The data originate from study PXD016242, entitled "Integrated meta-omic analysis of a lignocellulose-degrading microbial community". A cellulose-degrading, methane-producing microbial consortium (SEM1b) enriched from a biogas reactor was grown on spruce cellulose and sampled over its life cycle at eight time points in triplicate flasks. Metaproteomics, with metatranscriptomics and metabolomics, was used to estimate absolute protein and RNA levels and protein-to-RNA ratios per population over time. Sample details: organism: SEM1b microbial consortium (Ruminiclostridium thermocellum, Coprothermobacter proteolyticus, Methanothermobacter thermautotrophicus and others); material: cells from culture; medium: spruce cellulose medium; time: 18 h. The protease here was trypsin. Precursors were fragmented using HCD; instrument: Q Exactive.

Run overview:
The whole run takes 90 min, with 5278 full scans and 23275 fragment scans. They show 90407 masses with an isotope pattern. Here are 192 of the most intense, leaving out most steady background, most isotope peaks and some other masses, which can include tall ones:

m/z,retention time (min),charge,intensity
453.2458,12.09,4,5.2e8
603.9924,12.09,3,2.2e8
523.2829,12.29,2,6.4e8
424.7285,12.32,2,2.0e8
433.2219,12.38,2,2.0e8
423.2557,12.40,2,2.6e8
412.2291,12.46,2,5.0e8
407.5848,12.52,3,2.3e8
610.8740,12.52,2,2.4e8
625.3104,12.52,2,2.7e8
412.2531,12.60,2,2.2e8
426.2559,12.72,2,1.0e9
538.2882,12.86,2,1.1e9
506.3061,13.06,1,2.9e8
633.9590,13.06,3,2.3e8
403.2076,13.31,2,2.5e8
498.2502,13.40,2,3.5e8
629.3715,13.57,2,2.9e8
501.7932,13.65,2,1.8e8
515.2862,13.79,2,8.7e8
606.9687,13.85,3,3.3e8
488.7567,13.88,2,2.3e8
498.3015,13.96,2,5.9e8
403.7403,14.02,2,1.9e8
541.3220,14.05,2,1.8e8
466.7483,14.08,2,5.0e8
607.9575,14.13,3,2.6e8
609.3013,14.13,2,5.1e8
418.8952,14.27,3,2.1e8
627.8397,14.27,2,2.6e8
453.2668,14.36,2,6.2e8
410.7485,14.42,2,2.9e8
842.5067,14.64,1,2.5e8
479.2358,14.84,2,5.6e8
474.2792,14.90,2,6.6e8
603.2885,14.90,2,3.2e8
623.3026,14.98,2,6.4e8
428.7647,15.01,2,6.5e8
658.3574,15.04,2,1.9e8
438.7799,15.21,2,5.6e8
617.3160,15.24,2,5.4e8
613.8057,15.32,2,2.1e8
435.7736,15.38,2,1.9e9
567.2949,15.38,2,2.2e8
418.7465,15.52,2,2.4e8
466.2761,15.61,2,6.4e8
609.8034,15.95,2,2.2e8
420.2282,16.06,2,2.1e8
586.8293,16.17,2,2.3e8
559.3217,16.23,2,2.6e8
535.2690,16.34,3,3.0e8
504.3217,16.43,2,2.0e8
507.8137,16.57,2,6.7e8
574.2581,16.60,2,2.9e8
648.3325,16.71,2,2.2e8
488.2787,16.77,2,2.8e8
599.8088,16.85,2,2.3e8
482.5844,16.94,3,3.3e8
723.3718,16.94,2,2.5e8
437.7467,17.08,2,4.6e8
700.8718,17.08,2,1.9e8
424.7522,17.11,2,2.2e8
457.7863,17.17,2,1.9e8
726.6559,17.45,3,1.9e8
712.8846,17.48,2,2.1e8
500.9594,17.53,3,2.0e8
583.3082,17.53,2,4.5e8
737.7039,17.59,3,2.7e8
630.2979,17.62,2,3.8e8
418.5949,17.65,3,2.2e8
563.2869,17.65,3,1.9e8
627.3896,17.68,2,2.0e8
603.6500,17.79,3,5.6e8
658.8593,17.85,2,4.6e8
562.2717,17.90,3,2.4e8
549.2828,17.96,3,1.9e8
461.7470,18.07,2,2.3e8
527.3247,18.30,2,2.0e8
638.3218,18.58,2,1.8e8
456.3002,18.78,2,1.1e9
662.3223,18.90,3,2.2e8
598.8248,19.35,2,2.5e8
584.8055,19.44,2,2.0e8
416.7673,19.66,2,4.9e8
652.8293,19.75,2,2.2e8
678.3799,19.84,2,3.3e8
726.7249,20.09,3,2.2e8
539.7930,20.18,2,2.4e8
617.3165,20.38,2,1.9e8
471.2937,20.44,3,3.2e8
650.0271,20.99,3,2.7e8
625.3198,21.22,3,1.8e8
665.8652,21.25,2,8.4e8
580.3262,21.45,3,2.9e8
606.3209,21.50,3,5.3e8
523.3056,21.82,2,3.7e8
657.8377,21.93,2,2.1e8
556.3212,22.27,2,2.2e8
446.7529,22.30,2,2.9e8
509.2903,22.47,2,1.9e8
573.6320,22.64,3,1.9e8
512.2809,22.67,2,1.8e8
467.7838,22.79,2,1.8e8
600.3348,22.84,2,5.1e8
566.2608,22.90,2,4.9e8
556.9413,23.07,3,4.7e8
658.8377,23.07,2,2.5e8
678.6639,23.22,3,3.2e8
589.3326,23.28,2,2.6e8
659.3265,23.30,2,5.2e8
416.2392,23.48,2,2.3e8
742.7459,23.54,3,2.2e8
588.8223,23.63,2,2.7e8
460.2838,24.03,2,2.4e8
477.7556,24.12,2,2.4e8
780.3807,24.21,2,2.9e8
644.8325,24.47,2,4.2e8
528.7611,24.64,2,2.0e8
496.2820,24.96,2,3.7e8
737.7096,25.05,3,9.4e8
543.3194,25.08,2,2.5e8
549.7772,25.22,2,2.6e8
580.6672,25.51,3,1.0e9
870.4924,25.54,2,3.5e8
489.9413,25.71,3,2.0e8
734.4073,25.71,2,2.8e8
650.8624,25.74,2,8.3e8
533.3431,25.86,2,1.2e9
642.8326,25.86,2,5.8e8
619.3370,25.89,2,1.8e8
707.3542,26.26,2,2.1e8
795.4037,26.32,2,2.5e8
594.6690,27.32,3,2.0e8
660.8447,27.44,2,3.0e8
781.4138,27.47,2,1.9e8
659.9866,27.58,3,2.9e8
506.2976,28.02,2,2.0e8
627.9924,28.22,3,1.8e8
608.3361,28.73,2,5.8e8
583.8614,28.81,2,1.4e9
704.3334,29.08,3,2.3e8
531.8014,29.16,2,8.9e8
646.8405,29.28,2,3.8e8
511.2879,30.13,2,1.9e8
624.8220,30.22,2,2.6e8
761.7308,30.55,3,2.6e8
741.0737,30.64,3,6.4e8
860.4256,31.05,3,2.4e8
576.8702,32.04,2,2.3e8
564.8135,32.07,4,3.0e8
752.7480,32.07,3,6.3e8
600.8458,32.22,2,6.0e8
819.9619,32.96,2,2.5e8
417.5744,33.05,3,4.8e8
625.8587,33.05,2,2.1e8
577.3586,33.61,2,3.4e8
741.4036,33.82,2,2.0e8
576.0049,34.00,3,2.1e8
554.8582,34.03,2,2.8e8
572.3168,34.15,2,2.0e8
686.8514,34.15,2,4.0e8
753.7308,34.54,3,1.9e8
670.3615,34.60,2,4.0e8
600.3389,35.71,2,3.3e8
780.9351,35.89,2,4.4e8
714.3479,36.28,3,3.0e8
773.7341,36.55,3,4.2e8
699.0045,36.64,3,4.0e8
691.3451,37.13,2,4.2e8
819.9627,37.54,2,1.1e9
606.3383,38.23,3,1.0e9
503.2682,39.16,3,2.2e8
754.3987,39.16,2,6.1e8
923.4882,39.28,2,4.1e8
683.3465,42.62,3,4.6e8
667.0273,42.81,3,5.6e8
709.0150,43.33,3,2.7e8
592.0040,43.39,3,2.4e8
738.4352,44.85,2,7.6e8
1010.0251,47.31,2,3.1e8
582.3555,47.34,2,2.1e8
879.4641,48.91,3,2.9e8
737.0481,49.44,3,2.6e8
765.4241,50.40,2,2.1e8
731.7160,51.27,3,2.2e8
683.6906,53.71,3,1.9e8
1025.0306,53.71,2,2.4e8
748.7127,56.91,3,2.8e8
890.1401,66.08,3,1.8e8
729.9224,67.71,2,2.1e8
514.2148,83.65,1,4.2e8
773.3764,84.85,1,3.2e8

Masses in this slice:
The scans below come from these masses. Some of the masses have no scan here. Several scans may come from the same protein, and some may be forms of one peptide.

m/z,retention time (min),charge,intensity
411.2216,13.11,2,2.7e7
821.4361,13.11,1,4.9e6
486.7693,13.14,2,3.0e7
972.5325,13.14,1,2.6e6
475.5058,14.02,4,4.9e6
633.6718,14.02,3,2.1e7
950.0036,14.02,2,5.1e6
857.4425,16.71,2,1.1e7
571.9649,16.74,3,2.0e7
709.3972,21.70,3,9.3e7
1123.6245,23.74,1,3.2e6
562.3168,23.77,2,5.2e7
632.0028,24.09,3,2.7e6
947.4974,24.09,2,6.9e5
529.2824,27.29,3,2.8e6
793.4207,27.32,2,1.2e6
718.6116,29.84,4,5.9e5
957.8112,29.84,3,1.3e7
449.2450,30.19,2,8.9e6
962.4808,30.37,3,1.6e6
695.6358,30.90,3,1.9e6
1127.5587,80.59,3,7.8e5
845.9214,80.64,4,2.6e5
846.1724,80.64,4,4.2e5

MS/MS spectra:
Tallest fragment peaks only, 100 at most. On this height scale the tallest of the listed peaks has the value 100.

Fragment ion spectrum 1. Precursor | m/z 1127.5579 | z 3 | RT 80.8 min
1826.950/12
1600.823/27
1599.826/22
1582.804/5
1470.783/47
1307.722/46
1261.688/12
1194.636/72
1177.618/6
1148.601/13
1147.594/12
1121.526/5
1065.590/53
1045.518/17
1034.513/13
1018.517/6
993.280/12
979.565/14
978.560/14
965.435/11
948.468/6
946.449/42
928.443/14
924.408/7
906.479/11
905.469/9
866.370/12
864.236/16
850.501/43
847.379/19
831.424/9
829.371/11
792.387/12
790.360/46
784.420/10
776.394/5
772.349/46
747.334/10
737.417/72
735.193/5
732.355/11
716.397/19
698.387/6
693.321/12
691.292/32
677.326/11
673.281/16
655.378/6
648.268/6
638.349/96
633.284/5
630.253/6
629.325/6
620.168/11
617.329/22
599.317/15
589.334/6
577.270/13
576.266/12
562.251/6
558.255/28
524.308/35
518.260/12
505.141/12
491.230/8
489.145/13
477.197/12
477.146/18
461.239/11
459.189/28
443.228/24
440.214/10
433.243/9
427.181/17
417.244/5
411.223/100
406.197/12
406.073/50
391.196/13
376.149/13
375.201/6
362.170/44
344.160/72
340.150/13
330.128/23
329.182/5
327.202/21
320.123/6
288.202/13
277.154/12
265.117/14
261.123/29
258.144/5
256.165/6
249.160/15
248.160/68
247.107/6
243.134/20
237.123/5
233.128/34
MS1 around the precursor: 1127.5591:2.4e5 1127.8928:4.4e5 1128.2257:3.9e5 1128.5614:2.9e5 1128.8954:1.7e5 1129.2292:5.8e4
Sequence: DVDPYTVGVVFASGM(+15.99)GGLEYLESQIVNLYTK
Certainty: 0.99
Next best: none
Protein: 3-oxoacyl-[acyl-carrier-protein] synthase 2 (fabF, B5Y774, Coprothermobacter proteolyticus)
Labelled peaks: 248.160 [y2] | 411.223 [y3] | 524.308 [y4] | 638.349 [y5] | 737.417 [y6] | 850.501 [y7] | 978.560 [y8] | 1065.590 [y9] | 1194.636 [y10] | 1307.722 [y11] | 1470.783 [y12] | 1599.826 [y13] | 1826.950 [y16] | 330.128 [b3] | 427.181 [b4] | 691.292 [b6] | 790.360 [b7] | 847.379 [b8] | 946.449 [b9] | 1045.518 [b10] | 417.244 [y7-NH3 2+] | 1582.804 [y13-NH3] | 905.469 [y16-NH3 2+] | 673.281 [b6-H2O] | 772.349 [b7-H2O] | 829.371 [b8-H2O] | 928.443 [b9-H2O] | 233.128 [internal PY-CO] | 237.123 [internal YT-CO] | 243.134 [internal LE] | 247.107 [internal YT-H2O] | 249.160 [internal YL-CO] | 256.165 [internal VGV] | 258.144 [internal TVG] | 261.123 [internal PY] | 265.117 [internal YT] | 277.154 [internal YL] | 327.202 [internal IVN] | 329.182 [internal SQI] | 344.160 [internal PYT-H2O] | 362.170 [internal PYT] | 376.149 [internal DPY] | 391.196 [internal NLY] | 406.197 [internal LEY] | 461.239 [internal PYTV] | 477.197 [internal DPYT] | 518.260 [internal PYTVG] | 617.329 [internal PYTVGV] | 979.565 [y8 M+1] | 1600.823 [y13 M+1]
Likely co-fragmented peptide: C(+57.02)DMVDDEELLELVEM(+15.99)EIR/2 at m/z 1127.50, with 288.202 [y2] | 693.321 [y5] | 792.387 [y6] | 1034.513 [y8] | 1147.594 [y9]

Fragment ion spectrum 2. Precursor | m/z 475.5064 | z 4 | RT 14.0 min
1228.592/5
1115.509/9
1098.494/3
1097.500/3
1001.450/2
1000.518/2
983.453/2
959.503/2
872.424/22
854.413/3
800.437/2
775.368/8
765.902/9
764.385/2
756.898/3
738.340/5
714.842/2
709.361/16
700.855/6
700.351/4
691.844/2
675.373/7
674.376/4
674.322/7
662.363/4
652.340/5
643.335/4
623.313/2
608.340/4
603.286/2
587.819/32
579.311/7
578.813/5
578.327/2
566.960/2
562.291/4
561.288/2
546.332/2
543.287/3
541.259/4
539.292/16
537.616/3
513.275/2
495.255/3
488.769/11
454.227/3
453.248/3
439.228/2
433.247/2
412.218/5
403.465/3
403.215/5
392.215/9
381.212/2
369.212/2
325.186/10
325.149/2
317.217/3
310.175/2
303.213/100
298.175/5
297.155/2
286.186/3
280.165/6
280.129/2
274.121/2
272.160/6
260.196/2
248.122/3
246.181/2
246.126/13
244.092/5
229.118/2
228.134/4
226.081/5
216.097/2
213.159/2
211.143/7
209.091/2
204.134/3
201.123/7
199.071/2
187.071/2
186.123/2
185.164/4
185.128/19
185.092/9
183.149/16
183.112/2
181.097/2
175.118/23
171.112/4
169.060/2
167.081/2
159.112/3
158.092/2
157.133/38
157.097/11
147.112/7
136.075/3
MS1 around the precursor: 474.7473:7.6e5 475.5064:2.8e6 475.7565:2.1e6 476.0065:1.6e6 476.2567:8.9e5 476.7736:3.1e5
Sequence: ALSPLNEPTASRPFDKR
Certainty: 0.99
Next best: none
Protein: 3-oxoacyl-[acyl-carrier-protein] synthase 2 (fabF, B5Y774, Coprothermobacter proteolyticus)
Labelled peaks: 175.118 [y1] | 303.213 [y2] | 662.363 [y5] | 453.248 [y7 2+] | 488.769 [y8 2+] | 539.292 [y9 2+] | 587.819 [y10 2+] | 392.215 [y10 3+] | 652.340 [y11 2+] | 709.361 [y12 2+] | 765.902 [y13 2+] | 543.287 [y14 3+] | 185.128 [b2] | 272.160 [b3] | 369.212 [b4] | 158.092 [y1-NH3] | 286.186 [y2-NH3] | 959.503 [y8-NH3] | 578.813 [y10-H2O 2+] | 643.335 [y11-H2O 2+] | 700.351 [y12-H2O 2+] | 756.898 [y13-H2O 2+] | 578.327 [b6-H2O] | 579.311 [b6-NH3] | 157.133 [a2] | 157.097 [internal SP-CO] | 167.081 [internal SP-H2O] | 183.112 [internal LS-H2O] | 183.149 [internal PL-CO] | 185.092 [internal SP] | 201.123 [internal LS] | 211.143 [internal PL] | 216.097 [internal NE-CO] | 226.081 [internal NE-H2O] | 228.134 [internal LN] | 244.092 [internal NE] | 280.165 [internal LSP-H2O] | 298.175 [internal LSP] | 325.186 [internal PLN] | 412.218 [internal SPLN] | 454.227 [internal PLNE] | 513.275 [internal PTASR] | 700.855 [y12-H2O 2+ M+1]

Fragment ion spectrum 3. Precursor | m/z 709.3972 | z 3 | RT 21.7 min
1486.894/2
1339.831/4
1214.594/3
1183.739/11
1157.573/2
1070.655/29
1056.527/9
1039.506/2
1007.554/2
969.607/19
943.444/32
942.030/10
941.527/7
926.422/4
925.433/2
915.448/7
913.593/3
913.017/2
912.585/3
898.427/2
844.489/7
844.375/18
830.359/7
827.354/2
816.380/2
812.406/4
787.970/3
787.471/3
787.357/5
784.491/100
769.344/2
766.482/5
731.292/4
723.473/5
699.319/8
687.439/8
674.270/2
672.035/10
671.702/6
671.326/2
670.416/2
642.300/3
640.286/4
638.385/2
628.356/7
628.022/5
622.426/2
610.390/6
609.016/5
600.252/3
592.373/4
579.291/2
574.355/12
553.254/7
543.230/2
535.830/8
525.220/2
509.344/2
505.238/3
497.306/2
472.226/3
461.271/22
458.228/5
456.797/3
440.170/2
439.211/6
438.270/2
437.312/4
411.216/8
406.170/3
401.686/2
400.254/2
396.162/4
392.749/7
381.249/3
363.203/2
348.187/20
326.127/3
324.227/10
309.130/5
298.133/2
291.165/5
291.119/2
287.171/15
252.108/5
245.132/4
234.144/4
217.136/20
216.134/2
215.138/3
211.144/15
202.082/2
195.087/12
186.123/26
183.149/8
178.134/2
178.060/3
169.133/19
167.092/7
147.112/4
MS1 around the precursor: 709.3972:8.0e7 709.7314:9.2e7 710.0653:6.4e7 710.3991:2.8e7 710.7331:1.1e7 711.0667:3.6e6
Sequence: unassigned

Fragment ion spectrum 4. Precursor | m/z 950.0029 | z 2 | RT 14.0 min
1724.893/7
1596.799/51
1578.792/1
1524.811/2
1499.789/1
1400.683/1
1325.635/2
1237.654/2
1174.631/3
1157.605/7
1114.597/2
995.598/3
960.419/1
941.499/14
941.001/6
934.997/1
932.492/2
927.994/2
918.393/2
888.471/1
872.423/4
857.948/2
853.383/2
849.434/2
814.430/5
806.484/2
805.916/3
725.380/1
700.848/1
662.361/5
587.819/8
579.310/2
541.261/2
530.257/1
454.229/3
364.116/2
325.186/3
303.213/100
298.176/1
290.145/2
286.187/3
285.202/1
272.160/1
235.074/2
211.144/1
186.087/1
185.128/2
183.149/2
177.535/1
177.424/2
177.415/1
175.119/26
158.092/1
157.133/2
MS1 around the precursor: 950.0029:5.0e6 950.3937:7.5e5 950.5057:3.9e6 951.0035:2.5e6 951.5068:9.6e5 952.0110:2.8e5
Same neutral mass as scan 2, in a different charge state and at about the same time. The peaks in common include that scan's b2, b3, y1, y2, y5 and y10 2+.
Sequence: ALSPLNEPTASRPFDKR
Certainty: 0.90
Next best: none
Protein: 3-oxoacyl-[acyl-carrier-protein] synthase 2 (fabF, B5Y774, Coprothermobacter proteolyticus)
Labelled peaks: 175.119 [y1] | 303.213 [y2] | 662.361 [y5] | 1174.631 [y10] | 587.819 [y10 2+] | 814.430 [y14 2+] | 857.948 [y15 2+] | 185.128 [b2] | 272.160 [b3] | 725.380 [b7] | 1237.654 [b12] | 1596.799 [b15] | 1724.893 [b16] | 158.092 [y1-NH3] | 285.202 [y2-H2O] | 286.187 [y2-NH3] | 888.471 [y7-NH3] | 1157.605 [y10-NH3] | 1400.683 [y12-NH3] | 700.848 [y12-NH3 2+] | 805.916 [y14-NH3 2+] | 849.434 [y15-NH3 2+] | 579.310 [b6-NH3] | 1578.792 [b15-H2O] | 157.133 [a2] | 941.001 [precursor-H2O 2+] | 941.499 [precursor-NH3 2+] | 183.149 [internal PL-CO] | 211.144 [internal PL] | 298.176 [internal LSP] | 325.186 [internal PLN] | 454.229 [internal PLNE]

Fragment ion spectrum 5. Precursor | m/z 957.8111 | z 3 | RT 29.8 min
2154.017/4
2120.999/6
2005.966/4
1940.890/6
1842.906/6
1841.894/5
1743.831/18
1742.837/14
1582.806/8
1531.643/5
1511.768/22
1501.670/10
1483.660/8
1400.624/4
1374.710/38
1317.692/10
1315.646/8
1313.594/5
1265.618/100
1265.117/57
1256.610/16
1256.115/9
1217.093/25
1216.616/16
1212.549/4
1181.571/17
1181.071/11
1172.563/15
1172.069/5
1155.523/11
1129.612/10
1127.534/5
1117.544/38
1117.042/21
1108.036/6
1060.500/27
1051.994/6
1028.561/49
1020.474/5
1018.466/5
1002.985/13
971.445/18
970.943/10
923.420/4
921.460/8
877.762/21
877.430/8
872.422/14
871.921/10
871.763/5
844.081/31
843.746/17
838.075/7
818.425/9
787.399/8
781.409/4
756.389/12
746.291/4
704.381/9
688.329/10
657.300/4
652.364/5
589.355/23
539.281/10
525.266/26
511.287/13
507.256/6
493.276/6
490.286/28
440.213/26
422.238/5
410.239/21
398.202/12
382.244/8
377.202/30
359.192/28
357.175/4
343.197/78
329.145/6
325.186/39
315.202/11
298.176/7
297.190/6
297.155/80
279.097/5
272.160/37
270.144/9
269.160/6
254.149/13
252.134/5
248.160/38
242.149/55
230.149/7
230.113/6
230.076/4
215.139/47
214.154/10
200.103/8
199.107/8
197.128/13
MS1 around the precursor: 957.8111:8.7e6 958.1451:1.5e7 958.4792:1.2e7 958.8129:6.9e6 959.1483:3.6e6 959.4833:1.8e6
Sequence: AGITPAQIDYVC(+57.02)AHGTSTPLNDVIETK
Certainty: 0.99
Next best: none
Protein: 3-oxoacyl-[acyl-carrier-protein] synthase 2 (fabF, B5Y774, Coprothermobacter proteolyticus)
Labelled peaks: 248.160 [y2] | 377.202 [y3] | 490.286 [y4] | 589.355 [y5] | 704.381 [y6] | 818.425 [y7] | 1028.561 [y9] | 1129.612 [y10] | 1317.692 [y12] | 1374.710 [y13] | 1511.768 [y14] | 756.389 [y14 2+] | 1582.806 [y15] | 1841.894 [y17] | 921.460 [y17 2+] | 1002.985 [y18 2+] | 1060.500 [y19 2+] | 1117.042 [y20 2+] | 1181.071 [y21 2+] | 1265.117 [y23 2+] | 1315.646 [y24 2+] | 877.430 [y24 3+] | 242.149 [b3] | 343.197 [b4] | 511.287 [b6] | 230.149 [y2-H2O] | 359.192 [y3-H2O] | 1051.994 [y19-NH3 2+] | 1108.036 [y20-H2O 2+] | 1172.069 [y21-H2O 2+] | 1172.563 [y21-NH3 2+] | 1256.115 [y23-H2O 2+] | 1256.610 [y23-NH3 2+] | 325.186 [b4-H2O] | 422.238 [b5-H2O] | 493.276 [b6-H2O] | 214.154 [a3] | 315.202 [a4] | 197.128 [internal IT-H2O] | 199.107 [internal TP] | 200.103 [internal AQ] | 215.139 [internal IT] | 230.076 [internal ND] | 252.134 [internal TPA-H2O] | 254.149 [internal GIT-H2O] | 270.144 [internal TPA] | 272.160 [internal GIT] | 279.097 [internal DY] | 297.155 [internal PAQ] | 329.145 [internal NDV] | 357.175 [internal QID] | 398.202 [internal TPAQ] | 410.239 [internal PAQI] | 440.213 [internal PLND] | 525.266 [internal PAQID] | 539.281 [internal PLNDV] | 652.364 [internal PLNDVI] | 688.329 [internal PAQIDY] | 877.762 [y24 3+ M+1] | 1117.544 [y20 2+ M+1] | 1181.571 [y21 2+ M+1] | 1265.618 [y23 2+ M+1] | 1842.906 [y17 M+1]

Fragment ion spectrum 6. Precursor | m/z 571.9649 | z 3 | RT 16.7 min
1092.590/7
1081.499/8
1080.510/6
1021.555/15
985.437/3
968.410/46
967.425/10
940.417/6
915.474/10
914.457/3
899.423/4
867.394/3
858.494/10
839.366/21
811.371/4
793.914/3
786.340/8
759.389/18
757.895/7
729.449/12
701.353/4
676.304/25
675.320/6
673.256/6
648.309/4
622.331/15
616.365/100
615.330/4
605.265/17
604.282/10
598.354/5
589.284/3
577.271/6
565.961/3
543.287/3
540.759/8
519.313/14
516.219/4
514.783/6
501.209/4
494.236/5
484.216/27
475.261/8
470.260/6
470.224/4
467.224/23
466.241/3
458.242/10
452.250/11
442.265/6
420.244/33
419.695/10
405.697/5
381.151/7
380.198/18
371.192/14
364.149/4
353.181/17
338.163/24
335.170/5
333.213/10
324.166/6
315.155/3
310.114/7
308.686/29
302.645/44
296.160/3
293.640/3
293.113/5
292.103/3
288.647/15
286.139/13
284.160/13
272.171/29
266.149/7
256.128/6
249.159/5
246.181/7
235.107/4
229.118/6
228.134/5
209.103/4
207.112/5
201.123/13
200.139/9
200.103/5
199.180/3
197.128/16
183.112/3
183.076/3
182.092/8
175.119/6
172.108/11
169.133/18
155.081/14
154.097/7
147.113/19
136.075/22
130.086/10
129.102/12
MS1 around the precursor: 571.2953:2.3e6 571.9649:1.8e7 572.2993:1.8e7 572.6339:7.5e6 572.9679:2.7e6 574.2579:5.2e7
Sequence: QALGDHAYEIPVSSVK
Certainty: 0.99
Next best: none
Protein: 3-oxoacyl-[acyl-carrier-protein] synthase 2 (fabF, B5Y774, Coprothermobacter proteolyticus)
Labelled peaks: 147.113 [y1] | 246.181 [y2] | 333.213 [y3] | 420.244 [y4] | 519.313 [y5] | 616.365 [y6] | 308.686 [y6 2+] | 729.449 [y7] | 858.494 [y8] | 1021.555 [y9] | 1092.590 [y10] | 615.330 [y11 2+] | 701.353 [y13 2+] | 757.895 [y14 2+] | 200.103 [b2] | 985.437 [b9] | 129.102 [y1-H2O] | 130.086 [y1-NH3] | 598.354 [y6-H2O] | 182.092 [b2-H2O] | 183.076 [b2-NH3] | 296.160 [b3-NH3] | 353.181 [b4-NH3] | 467.224 [b5-H2O] | 604.282 [b6-H2O] | 605.265 [b6-NH3] | 302.645 [b6-H2O 2+] | 675.320 [b7-H2O] | 676.304 [b7-NH3] | 338.163 [b7-H2O 2+] | 839.366 [b8-NH3] | 419.695 [b8-H2O 2+] | 967.425 [b9-H2O] | 968.410 [b9-NH3] | 484.216 [b9-H2O 2+] | 1080.510 [b10-H2O] | 1081.499 [b10-NH3] | 540.759 [b10-H2O 2+] | 589.284 [b11-H2O 2+] | 172.108 [a2] | 565.961 [precursor-H2O 3+] | 169.133 [internal PV-CO] | 197.128 [internal PV] | 207.112 [internal AY-CO] | 209.103 [internal HA] | 235.107 [internal AY] | 266.149 [internal PVS-H2O] | 284.160 [internal PVS] | 286.139 [internal LGD] | 293.113 [internal YE] | 310.114 [internal GDH] | 364.149 [internal AYE] | 371.192 [internal PVSS] | 381.151 [internal GDHA] | 470.260 [internal PVSSV] | 501.209 [internal HAYE] | 136.075 [imm(Y)]

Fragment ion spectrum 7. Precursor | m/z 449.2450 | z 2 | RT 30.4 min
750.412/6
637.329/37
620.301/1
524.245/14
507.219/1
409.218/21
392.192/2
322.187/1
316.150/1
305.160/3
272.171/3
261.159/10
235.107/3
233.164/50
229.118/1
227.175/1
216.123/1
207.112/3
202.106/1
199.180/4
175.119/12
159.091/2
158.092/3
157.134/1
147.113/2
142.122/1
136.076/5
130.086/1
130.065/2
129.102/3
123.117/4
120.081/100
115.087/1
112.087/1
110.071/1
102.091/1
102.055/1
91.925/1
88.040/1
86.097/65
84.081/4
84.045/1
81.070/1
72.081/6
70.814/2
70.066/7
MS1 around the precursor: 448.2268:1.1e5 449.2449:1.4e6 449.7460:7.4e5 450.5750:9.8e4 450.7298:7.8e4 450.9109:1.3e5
Sequence: FLLDSFR
Certainty: 0.99
Next best: none
Protein: Beta sliding clamp (dnaN, L7VNB5, Thermoclostridium stercorarium)
Labelled peaks: 175.119 [y1] | 322.187 [y2] | 409.218 [y3] | 524.245 [y4] | 637.329 [y5] | 750.412 [y6] | 261.159 [b2] | 158.092 [y1-NH3] | 305.160 [y2-NH3] | 392.192 [y3-NH3] | 507.219 [y4-NH3] | 620.301 [y5-NH3] | 233.164 [a2] | 199.180 [internal LL-CO] | 207.112 [internal SF-CO] | 227.175 [internal LL] | 229.118 [internal LD] | 235.107 [internal SF] | 316.150 [internal LDS] | 86.097 [imm(L/I)] | 88.040 [imm(D)] | 112.087 [imm(R-NH3)] | 120.081 [imm(F)]

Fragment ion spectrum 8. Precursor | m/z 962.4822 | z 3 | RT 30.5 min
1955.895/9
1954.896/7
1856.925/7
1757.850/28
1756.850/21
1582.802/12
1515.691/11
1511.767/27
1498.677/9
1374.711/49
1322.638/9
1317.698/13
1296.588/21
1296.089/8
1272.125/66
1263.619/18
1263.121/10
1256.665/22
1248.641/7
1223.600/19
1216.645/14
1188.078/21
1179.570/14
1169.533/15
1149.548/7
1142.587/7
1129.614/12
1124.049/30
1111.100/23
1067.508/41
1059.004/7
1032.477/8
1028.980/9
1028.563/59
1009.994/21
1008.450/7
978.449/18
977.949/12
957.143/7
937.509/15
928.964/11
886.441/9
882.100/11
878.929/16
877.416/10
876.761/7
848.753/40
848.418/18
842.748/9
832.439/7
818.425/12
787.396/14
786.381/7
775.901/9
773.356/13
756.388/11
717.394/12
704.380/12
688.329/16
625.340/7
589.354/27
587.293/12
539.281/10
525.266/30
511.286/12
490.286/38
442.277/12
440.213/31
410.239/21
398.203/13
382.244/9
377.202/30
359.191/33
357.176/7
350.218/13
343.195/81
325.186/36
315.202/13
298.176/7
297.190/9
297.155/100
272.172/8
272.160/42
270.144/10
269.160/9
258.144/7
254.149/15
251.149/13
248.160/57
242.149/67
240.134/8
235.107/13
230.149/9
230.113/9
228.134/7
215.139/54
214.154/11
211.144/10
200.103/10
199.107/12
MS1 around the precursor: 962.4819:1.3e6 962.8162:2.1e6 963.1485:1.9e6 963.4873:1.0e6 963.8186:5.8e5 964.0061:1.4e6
Relative to scan 5, the neutral mass is about 14.01 Da heavier. Recurring here: scan 5's y7, y9, y10, y12, y13, y14, y14 2+ and y15. Moved by the same mass, divided by the ion's charge: that scan's y18 2+ to 1009.994, y19 2+ to 1067.508, y20 2+ to 1124.049, y21 2+ to 1188.078, y23 2+ to 1272.125.
Sequence: AGITPAQIDYVC(+71.04)AHGTSTPLNDVIETK
Certainty: 0.75
Next best: none
Protein: 3-oxoacyl-[acyl-carrier-protein] synthase 2 (fabF, B5Y774, Coprothermobacter proteolyticus), if the peptide is right
Labelled peaks: 248.160 [y2] | 377.202 [y3] | 490.286 [y4] | 589.354 [y5] | 704.380 [y6] | 818.425 [y7] | 1028.563 [y9] | 1129.614 [y10] | 1216.645 [y11] | 1317.698 [y12] | 1374.711 [y13] | 1511.767 [y14] | 756.388 [y14 2+] | 1582.802 [y15] | 1009.994 [y18 2+] | 1067.508 [y19 2+] | 1124.049 [y20 2+] | 1188.078 [y21 2+] | 1223.600 [y22 2+] | 1272.125 [y23 2+] | 1322.638 [y24 2+] | 882.100 [y24 3+] | 242.149 [b3] | 343.195 [b4] | 511.286 [b6] | 230.149 [y2-H2O] | 359.191 [y3-H2O] | 1059.004 [y19-NH3 2+] | 1179.570 [y21-NH3 2+] | 1263.121 [y23-H2O 2+] | 1263.619 [y23-NH3 2+] | 325.186 [b4-H2O] | 214.154 [a3] | 315.202 [a4] | 199.107 [internal TP] | 200.103 [internal AQ] | 211.144 [internal PL] | 215.139 [internal IT] | 228.134 [internal LN] | 254.149 [internal GIT-H2O] | 270.144 [internal TPA] | 272.160 [internal GIT] | 297.155 [internal PAQ] | 357.176 [internal QID] | 398.203 [internal TPAQ] | 410.239 [internal PAQI] | 440.213 [internal PLND] | 525.266 [internal PAQID] | 539.281 [internal PLNDV] | 688.329 [internal PAQIDY]

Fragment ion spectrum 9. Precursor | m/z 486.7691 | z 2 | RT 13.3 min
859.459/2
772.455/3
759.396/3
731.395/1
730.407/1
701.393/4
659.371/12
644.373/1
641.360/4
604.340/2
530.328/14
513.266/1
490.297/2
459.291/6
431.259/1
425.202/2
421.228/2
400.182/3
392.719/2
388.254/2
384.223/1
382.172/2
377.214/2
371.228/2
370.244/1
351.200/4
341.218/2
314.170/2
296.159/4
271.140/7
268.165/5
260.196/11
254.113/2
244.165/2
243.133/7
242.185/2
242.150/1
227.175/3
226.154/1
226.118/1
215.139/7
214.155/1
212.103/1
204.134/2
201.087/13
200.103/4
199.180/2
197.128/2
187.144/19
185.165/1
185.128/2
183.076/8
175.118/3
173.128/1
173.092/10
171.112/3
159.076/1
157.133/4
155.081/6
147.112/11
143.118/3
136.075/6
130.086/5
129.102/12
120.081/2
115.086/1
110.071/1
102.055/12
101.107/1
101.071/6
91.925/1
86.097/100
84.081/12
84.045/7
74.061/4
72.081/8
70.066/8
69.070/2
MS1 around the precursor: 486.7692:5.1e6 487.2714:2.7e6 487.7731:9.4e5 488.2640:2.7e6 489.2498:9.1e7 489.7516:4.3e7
Sequence: EAIEAAQLK
Certainty: 0.99
Next best: none
Protein: 3-oxoacyl-[acyl-carrier-protein] synthase 2 (fabF, B5Y774, Coprothermobacter proteolyticus)
Labelled peaks: 147.112 [y1] | 260.196 [y2] | 388.254 [y3] | 459.291 [y4] | 530.328 [y5] | 659.371 [y6] | 772.455 [y7] | 201.087 [b2] | 314.170 [b3] | 129.102 [y1-H2O] | 130.086 [y1-NH3] | 242.185 [y2-H2O] | 370.244 [y3-H2O] | 371.228 [y3-NH3] | 641.360 [y6-H2O] | 183.076 [b2-H2O] | 296.159 [b3-H2O] | 425.202 [b4-H2O] | 102.055 [a1] | 173.092 [a2] | 157.133 [internal AI-CO] | 185.128 [internal AI] | 200.103 [internal AQ] | 214.155 [internal QL-CO] | 215.139 [internal IE-CO] | 242.150 [internal QL] | 243.133 [internal IE] | 271.140 [internal AAQ] | 384.223 [internal AAQL] | 400.182 [internal EAAQ] | 84.045 [imm(E-H2O)] | 84.081 [imm(K-NH3)] | 86.097 [imm(L/I)] | 101.071 [imm(Q)] | 101.107 [imm(K)]
Likely co-fragmented peptide: IGTPNITTR/2 at m/z 486.77, with 171.112 [b2] | 175.118 [y1] | 377.214 [y3] | 490.297 [y4] | 604.340 [y5] | 701.393 [y6] | 859.459 [y8]

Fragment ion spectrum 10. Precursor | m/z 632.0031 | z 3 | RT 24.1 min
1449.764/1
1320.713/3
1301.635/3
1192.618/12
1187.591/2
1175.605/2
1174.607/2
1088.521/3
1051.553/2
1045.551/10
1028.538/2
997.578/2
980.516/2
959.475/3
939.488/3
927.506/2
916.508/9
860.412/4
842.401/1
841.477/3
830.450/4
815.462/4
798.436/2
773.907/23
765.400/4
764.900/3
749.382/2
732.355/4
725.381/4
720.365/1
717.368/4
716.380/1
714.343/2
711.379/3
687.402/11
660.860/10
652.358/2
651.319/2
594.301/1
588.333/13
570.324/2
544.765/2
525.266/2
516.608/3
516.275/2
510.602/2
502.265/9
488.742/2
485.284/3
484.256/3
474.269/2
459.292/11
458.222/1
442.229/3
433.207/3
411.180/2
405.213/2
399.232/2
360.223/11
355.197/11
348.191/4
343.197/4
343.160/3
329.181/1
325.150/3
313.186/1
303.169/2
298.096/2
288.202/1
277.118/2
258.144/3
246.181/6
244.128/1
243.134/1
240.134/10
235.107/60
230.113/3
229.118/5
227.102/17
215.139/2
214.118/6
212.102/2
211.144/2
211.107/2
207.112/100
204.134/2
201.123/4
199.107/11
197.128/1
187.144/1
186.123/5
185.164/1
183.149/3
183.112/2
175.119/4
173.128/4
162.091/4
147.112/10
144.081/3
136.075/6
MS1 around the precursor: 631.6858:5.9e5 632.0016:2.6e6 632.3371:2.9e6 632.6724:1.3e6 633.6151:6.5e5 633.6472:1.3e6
Sequence: SFIPEKFETQVEVNVK
Certainty: 0.99
Next best: none
Protein: Beta sliding clamp (dnaN, L7VNB5, Thermoclostridium stercorarium)
Labelled peaks: 147.112 [y1] | 246.181 [y2] | 360.223 [y3] | 459.292 [y4] | 588.333 [y5] | 687.402 [y6] | 815.462 [y7] | 916.508 [y8] | 1045.551 [y9] | 1192.618 [y10] | 1320.713 [y11] | 660.860 [y11 2+] | 1449.764 [y12] | 725.381 [y12 2+] | 773.907 [y13 2+] | 516.275 [y13 3+] | 830.450 [y14 2+] | 235.107 [b2] | 348.191 [b3] | 343.197 [y3-NH3] | 570.324 [y5-H2O] | 798.436 [y7-NH3] | 399.232 [y7-H2O 2+] | 1174.607 [y10-H2O] | 716.380 [y12-H2O 2+] | 764.900 [y13-H2O 2+] | 765.400 [y13-NH3 2+] | 207.112 [a2] | 183.149 [internal IP-CO] | 186.123 [internal VN-CO] | 199.107 [internal PE-CO] | 201.123 [internal VE-CO] | 211.107 [internal VE-H2O] | 211.144 [internal IP] | 212.102 [internal TQ-H2O] | 214.118 [internal VN] | 227.102 [internal PE] | 229.118 [internal VE] | 230.113 [internal TQ] | 240.134 [internal EK-H2O] | 258.144 [internal EK] | 277.118 [internal FE] | 313.186 [internal VNV] | 325.150 [internal EVN-H2O] | 329.181 [internal TQV] | 343.160 [internal EVN] | 355.197 [internal PEK] | 405.213 [internal EKF] | 442.229 [internal VEVN] | 458.222 [internal ETQV] | 502.265 [internal PEKF] | 732.355 [internal PEKFET] | 516.608 [y13 3+ M+1] | 1175.605 [y10-H2O M+1]

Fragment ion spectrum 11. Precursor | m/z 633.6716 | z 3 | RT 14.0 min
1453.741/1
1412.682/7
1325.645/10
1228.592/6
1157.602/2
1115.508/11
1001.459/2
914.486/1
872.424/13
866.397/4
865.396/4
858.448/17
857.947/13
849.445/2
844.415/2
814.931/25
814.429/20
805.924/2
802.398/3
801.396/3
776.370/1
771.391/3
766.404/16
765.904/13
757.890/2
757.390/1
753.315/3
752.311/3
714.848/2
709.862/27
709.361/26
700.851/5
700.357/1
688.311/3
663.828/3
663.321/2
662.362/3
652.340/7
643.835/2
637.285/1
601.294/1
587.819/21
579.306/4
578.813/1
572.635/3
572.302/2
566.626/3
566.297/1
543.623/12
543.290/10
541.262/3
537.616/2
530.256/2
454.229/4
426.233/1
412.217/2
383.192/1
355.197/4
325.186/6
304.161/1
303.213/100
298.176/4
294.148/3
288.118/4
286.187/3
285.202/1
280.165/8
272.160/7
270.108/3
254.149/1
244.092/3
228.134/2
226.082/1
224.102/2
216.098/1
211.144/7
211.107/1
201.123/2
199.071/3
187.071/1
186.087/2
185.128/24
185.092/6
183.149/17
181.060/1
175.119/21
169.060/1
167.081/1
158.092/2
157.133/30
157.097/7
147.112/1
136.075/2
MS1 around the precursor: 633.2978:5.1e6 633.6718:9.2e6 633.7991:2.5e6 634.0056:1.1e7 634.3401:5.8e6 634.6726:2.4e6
Same neutral mass as scan 4, in a different charge state and at about the same time. Shared peaks include that scan's b2, b3, y1, y2, y5, y10 2+, y14 2+ and y15 2+.
Sequence: ALSPLNEPTASRPFDKR
Certainty: 0.99
Next best: none
Protein: 3-oxoacyl-[acyl-carrier-protein] synthase 2 (fabF, B5Y774, Coprothermobacter proteolyticus)
Labelled peaks: 175.119 [y1] | 303.213 [y2] | 662.362 [y5] | 587.819 [y10 2+] | 652.340 [y11 2+] | 709.361 [y12 2+] | 765.904 [y13 2+] | 814.429 [y14 2+] | 543.290 [y14 3+] | 857.947 [y15 2+] | 572.302 [y15 3+] | 914.486 [y16 2+] | 185.128 [b2] | 272.160 [b3] | 158.092 [y1-NH3] | 285.202 [y2-H2O] | 286.187 [y2-NH3] | 1157.602 [y10-NH3] | 578.813 [y10-H2O 2+] | 700.357 [y12-H2O 2+] | 700.851 [y12-NH3 2+] | 757.390 [y13-NH3 2+] | 805.924 [y14-NH3 2+] | 254.149 [b3-H2O] | 157.133 [a2] | 157.097 [internal SP-CO] | 167.081 [internal SP-H2O] | 183.149 [internal PL-CO] | 185.092 [internal SP] | 201.123 [internal LS] | 211.144 [internal PL] | 216.098 [internal NE-CO] | 226.082 [internal NE-H2O] | 228.134 [internal LN] | 244.092 [internal NE] | 280.165 [internal LSP-H2O] | 298.176 [internal LSP] | 325.186 [internal PLN] | 412.217 [internal SPLN] | 454.229 [internal PLNE] | 543.623 [y14 3+ M+1] | 572.635 [y15 3+ M+1] | 709.862 [y12 2+ M+1] | 757.890 [y13-NH3 2+ M+1] | 766.404 [y13 2+ M+1] | 814.931 [y14 2+ M+1] | 858.448 [y15 2+ M+1]
Likely co-fragmented peptide: ESAIIDEDVM(+15.99)K/2 at m/z 633.30, with 147.112 [y1] | 288.118 [b3] | 294.148 [y2] | 637.285 [y5] | 752.311 [y6] | 865.396 [y7]

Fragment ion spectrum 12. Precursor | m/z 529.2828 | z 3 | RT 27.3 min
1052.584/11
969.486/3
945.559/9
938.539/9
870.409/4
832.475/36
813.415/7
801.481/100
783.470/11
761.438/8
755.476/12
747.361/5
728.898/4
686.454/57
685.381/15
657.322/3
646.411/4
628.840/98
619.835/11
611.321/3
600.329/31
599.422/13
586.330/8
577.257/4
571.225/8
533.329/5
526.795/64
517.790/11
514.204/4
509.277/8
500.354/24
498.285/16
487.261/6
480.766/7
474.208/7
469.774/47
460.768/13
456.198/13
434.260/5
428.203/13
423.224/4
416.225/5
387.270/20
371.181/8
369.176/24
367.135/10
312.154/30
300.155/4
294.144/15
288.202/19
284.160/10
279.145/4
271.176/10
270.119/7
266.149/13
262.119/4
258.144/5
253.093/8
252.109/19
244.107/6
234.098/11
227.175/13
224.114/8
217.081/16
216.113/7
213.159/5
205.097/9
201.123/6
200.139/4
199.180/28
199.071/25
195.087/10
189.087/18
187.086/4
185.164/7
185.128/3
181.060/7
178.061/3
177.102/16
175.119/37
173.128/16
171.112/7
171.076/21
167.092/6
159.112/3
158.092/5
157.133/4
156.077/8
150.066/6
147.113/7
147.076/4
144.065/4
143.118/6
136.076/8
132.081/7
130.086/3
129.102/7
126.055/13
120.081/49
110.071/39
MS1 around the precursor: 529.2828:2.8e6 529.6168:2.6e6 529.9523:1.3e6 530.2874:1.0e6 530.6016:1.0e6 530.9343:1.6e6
Sequence: ESLGFGGHN(+0.98)SVLVLR
Certainty: 0.99
Next best: none
Protein: 3-oxoacyl-[acyl-carrier-protein] synthase 2 (fabF, B5Y774, Coprothermobacter proteolyticus)
Labelled peaks: 175.119 [y1] | 288.202 [y2] | 387.270 [y3] | 500.354 [y4] | 599.422 [y5] | 686.454 [y6] | 801.481 [y7] | 938.539 [y8] | 469.774 [y8 2+] | 498.285 [y9 2+] | 1052.584 [y10] | 526.795 [y10 2+] | 600.329 [y11 2+] | 628.840 [y12 2+] | 685.381 [y13 2+] | 728.898 [y14 2+] | 217.081 [b2] | 158.092 [y1-NH3] | 271.176 [y2-NH3] | 783.470 [y7-H2O] | 460.768 [y8-H2O 2+] | 517.790 [y10-H2O 2+] | 619.835 [y12-H2O 2+] | 199.071 [b2-H2O] | 312.154 [b3-H2O] | 369.176 [b4-H2O] | 189.087 [a2] | 143.118 [internal LG-CO] | 167.092 [internal GH-CO] | 171.112 [internal LG] | 173.128 [internal SL-CO] | 177.102 [internal GF-CO] | 185.164 [internal VL-CO] | 195.087 [internal GH] | 201.123 [internal SL] | 205.097 [internal GF] | 213.159 [internal VL] | 252.109 [internal GGH] | 253.093 [internal HN(+0.98)] | 258.144 [internal SLG] | 262.119 [internal GFG] | 367.135 [internal GGHN(+0.98)] | 110.071 [imm(H)] | 120.081 [imm(F)]

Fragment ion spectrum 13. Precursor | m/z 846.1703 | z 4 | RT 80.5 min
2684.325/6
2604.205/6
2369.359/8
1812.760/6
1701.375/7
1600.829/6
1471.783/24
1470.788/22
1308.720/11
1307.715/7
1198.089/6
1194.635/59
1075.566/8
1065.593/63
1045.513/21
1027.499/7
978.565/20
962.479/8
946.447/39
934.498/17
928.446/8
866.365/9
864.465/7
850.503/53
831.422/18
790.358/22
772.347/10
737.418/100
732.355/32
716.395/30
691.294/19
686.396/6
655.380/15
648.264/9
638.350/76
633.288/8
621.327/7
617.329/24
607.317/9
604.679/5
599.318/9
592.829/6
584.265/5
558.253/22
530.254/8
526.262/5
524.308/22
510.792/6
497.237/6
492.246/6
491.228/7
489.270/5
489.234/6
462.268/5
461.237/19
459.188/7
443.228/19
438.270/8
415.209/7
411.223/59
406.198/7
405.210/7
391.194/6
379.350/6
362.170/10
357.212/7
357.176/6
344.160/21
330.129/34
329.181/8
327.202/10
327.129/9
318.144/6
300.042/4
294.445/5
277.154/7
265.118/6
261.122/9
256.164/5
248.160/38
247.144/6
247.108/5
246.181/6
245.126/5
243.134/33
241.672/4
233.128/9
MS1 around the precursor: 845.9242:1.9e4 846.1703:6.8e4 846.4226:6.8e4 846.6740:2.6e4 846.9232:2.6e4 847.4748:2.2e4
Sequence: DVDPYTVGVVFASGM(+15.99)GGLEYLESQIVNLYTK via the M+1 peak
Certainty: 0.99
Next best: none
Protein: 3-oxoacyl-[acyl-carrier-protein] synthase 2 (fabF, B5Y774, Coprothermobacter proteolyticus)
Labelled peaks: 248.160 [y2] | 411.223 [y3] | 524.308 [y4] | 638.350 [y5] | 737.418 [y6] | 850.503 [y7] | 978.565 [y8] | 1065.593 [y9] | 1194.635 [y10] | 1307.715 [y11] | 1470.788 [y12] | 330.129 [b3] | 691.294 [b6] | 790.358 [b7] | 946.447 [b9] | 1045.513 [b10] | 621.327 [y5-NH3] | 772.347 [b7-H2O] | 928.446 [b9-H2O] | 1027.499 [b10-H2O] | 233.128 [internal PY-CO] | 243.134 [internal LE] | 247.108 [internal YT-H2O] | 247.144 [internal VF] | 256.164 [internal VGV] | 261.122 [internal PY] | 265.118 [internal YT] | 277.154 [internal YL] | 327.202 [internal IVN] | 329.181 [internal SQI] | 344.160 [internal PYT-H2O] | 357.176 [internal GGLE] | 357.212 [internal TVGV] | 362.170 [internal PYT] | 391.194 [internal NLY] | 405.210 [internal VFAS] | 406.198 [internal LEY] | 461.237 [internal PYTV] | 492.246 [internal NLYT] | 617.329 [internal PYTVGV] | 1308.720 [y11 M+1] | 1471.783 [y12 M+1]

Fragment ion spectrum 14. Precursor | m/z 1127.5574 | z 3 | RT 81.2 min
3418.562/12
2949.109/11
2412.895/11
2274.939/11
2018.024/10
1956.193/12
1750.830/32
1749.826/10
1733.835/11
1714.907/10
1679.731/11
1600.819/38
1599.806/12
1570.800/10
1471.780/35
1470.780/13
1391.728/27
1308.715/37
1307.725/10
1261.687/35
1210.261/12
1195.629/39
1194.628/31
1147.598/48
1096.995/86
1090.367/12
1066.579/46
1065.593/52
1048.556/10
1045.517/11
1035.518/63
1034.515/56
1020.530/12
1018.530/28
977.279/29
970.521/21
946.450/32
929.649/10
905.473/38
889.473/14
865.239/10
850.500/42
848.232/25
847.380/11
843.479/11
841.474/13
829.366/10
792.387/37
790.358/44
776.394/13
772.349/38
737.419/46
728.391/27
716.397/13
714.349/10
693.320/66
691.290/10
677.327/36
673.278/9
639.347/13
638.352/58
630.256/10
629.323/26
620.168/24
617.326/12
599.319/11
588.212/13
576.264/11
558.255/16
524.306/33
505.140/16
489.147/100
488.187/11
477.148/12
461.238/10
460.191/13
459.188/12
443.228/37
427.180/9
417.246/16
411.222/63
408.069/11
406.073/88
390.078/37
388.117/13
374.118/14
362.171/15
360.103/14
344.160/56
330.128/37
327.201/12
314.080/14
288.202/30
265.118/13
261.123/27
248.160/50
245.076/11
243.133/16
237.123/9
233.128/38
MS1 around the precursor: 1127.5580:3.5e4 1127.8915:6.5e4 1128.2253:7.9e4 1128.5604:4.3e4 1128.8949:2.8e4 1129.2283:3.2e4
The same precursor as scan 1 and at about the same time. Recurring here: scan 1's y4, y5, y6, y7, y9, y10, y11 and y12.
Sequence: DVDPYTVGVVFASGM(+15.99)GGLEYLESQIVNLYTK
Certainty: 0.99
Next best: none
Protein: 3-oxoacyl-[acyl-carrier-protein] synthase 2 (fabF, B5Y774, Coprothermobacter proteolyticus)
Labelled peaks: 248.160 [y2] | 411.222 [y3] | 524.306 [y4] | 638.352 [y5] | 737.419 [y6] | 850.500 [y7] | 1065.593 [y9] | 1194.628 [y10] | 1307.725 [y11] | 1470.780 [y12] | 330.128 [b3] | 427.180 [b4] | 691.290 [b6] | 790.358 [b7] | 847.380 [b8] | 946.450 [b9] | 1045.517 [b10] | 1048.556 [y9-NH3] | 905.473 [y16-NH3 2+] | 673.278 [b6-H2O] | 772.349 [b7-H2O] | 829.366 [b8-H2O] | 327.201 [internal IVN] | 344.160 [internal PYT-H2O] | 362.171 [internal PYT] | 461.238 [internal PYTV] | 617.326 [internal PYTVGV] | 1195.629 [y10 M+1]
Likely co-fragmented peptide: C(+57.02)DMVDDEELLELVEM(+15.99)EIR/2 at m/z 1127.50, with 288.202 [y2] | 417.246 [y3] | 693.320 [y5] | 792.387 [y6] | 1034.515 [y8] | 1147.598 [y9]

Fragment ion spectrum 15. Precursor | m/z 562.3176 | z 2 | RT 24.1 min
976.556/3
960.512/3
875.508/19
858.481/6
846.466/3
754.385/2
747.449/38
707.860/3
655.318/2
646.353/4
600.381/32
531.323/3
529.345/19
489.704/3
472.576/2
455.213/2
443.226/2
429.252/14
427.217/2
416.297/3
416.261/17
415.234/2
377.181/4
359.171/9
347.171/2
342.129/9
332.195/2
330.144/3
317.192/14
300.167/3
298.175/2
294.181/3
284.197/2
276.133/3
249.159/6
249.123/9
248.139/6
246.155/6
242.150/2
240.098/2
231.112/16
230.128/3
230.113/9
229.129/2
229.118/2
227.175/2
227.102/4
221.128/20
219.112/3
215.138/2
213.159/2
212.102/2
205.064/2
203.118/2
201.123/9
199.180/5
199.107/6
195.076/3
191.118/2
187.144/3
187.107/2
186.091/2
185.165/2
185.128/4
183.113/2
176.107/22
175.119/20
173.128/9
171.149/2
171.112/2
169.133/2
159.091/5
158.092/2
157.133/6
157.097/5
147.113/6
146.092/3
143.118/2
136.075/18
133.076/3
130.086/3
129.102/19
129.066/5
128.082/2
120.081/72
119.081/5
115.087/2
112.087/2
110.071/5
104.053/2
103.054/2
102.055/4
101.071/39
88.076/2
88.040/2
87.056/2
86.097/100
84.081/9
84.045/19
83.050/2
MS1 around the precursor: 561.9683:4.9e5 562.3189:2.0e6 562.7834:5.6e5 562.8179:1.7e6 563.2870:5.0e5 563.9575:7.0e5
Sequence: FTQFALVAAR
Certainty: 0.99
Next best: none
Protein: 3-oxoacyl-[acyl-carrier-protein] synthase 2 (fabF, B5Y774, Coprothermobacter proteolyticus)
Labelled peaks: 175.119 [y1] | 246.155 [y2] | 317.192 [y3] | 416.261 [y4] | 529.345 [y5] | 600.381 [y6] | 747.449 [y7] | 875.508 [y8] | 976.556 [y9] | 249.123 [b2] | 377.181 [b3] | 158.092 [y1-NH3] | 229.129 [y2-NH3] | 300.167 [y3-NH3] | 858.481 [y8-NH3] | 231.112 [b2-H2O] | 359.171 [b3-H2O] | 221.128 [a2] | 143.118 [internal VA-CO] | 157.133 [internal AL-CO] | 171.112 [internal VA] | 185.128 [internal AL] | 185.165 [internal LV-CO] | 191.118 [internal FA-CO] | 212.102 [internal TQ-H2O] | 213.159 [internal LV] | 219.112 [internal FA] | 230.113 [internal TQ] | 242.150 [internal VAA] | 248.139 [internal QF-CO] | 276.133 [internal QF] | 284.197 [internal ALV] | 332.195 [internal FAL] | 347.171 [internal QFA] | 84.045 [imm(Q-NH3)] | 86.097 [imm(L/I)] | 101.071 [imm(Q)] | 112.087 [imm(R-NH3)] | 120.081 [imm(F)]

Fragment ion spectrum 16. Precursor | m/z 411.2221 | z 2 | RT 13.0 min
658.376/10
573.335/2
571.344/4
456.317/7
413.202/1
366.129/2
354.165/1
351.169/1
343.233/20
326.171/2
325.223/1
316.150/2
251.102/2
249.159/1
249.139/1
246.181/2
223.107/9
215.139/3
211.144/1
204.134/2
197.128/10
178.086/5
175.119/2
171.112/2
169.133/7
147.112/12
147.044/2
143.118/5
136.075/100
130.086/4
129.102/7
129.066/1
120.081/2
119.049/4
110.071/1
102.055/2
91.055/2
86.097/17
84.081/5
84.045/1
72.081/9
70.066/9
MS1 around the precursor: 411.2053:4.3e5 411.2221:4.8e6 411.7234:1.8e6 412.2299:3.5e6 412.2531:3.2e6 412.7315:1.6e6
Sequence: YSDLPVK
Certainty: 0.99
Next best: none
Protein: 3-oxoacyl-[acyl-carrier-protein] synthase 2 (fabF, B5Y774, Coprothermobacter proteolyticus)
Labelled peaks: 147.112 [y1] | 246.181 [y2] | 343.233 [y3] | 456.317 [y4] | 571.344 [y5] | 658.376 [y6] | 251.102 [b2] | 366.129 [b3] | 129.102 [y1-H2O] | 130.086 [y1-NH3] | 325.223 [y3-H2O] | 223.107 [a2] | 169.133 [internal PV-CO] | 197.128 [internal PV] | 211.144 [internal LP] | 316.150 [internal SDL] | 326.171 [internal DLP] | 413.202 [internal SDLP] | 70.066 [imm(P)] | 72.081 [imm(V)] | 84.081 [imm(K-NH3)] | 86.097 [imm(L/I)] | 136.075 [imm(Y)]

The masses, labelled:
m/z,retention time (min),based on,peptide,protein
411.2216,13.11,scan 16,YSDLPVK,fabF
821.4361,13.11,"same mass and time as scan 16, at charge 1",YSDLPVK,fabF
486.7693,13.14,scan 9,EAIEAAQLK,fabF
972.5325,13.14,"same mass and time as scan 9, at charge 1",EAIEAAQLK,fabF
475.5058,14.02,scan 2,ALSPLNEPTASRPFDKR,fabF
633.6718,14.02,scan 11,ALSPLNEPTASRPFDKR,fabF
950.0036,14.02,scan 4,ALSPLNEPTASRPFDKR,fabF
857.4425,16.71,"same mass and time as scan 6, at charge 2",QALGDHAYEIPVSSVK,fabF
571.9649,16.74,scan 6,QALGDHAYEIPVSSVK,fabF
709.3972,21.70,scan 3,unlabelled,-
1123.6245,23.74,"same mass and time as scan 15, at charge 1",FTQFALVAAR,fabF
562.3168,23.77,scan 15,FTQFALVAAR,fabF
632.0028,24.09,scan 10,SFIPEKFETQVEVNVK,dnaN
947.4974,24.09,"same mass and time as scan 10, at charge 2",SFIPEKFETQVEVNVK,dnaN
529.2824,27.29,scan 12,ESLGFGGHN(+0.98)SVLVLR,fabF
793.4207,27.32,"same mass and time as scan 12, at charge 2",ESLGFGGHN(+0.98)SVLVLR,fabF
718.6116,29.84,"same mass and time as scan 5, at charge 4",AGITPAQIDYVC(+57.02)AHGTSTPLNDVIETK,fabF
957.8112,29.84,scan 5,AGITPAQIDYVC(+57.02)AHGTSTPLNDVIETK,fabF
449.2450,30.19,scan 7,FLLDSFR,dnaN
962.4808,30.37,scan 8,AGITPAQIDYVC(+71.04)AHGTSTPLNDVIETK (uncertain),"fabF, if the peptide is right"
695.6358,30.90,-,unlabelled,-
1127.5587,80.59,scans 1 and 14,DVDPYTVGVVFASGM(+15.99)GGLEYLESQIVNLYTK,fabF
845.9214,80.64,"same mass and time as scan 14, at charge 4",DVDPYTVGVVFASGM(+15.99)GGLEYLESQIVNLYTK,fabF
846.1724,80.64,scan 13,DVDPYTVGVVFASGM(+15.99)GGLEYLESQIVNLYTK via the M+1 peak,fabF

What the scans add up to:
- Scans 1, 2, 4, 5, 6, 9, 11, 12, 13, 14, 15 and 16: 8 peptides of 3-oxoacyl-[acyl-carrier-protein] synthase 2 (fabF, B5Y774, Coprothermobacter proteolyticus). These scans cover residues 39-45, 69-118, 202-218, 283-309, 313-328 and 388-402 of its 406 residues. Scan 8 may belong here too.
- Scans 7 and 10: 2 peptides of Beta sliding clamp (dnaN, L7VNB5, Thermoclostridium stercorarium). These scans cover residues 243-258 and 320-326 of its 363 residues.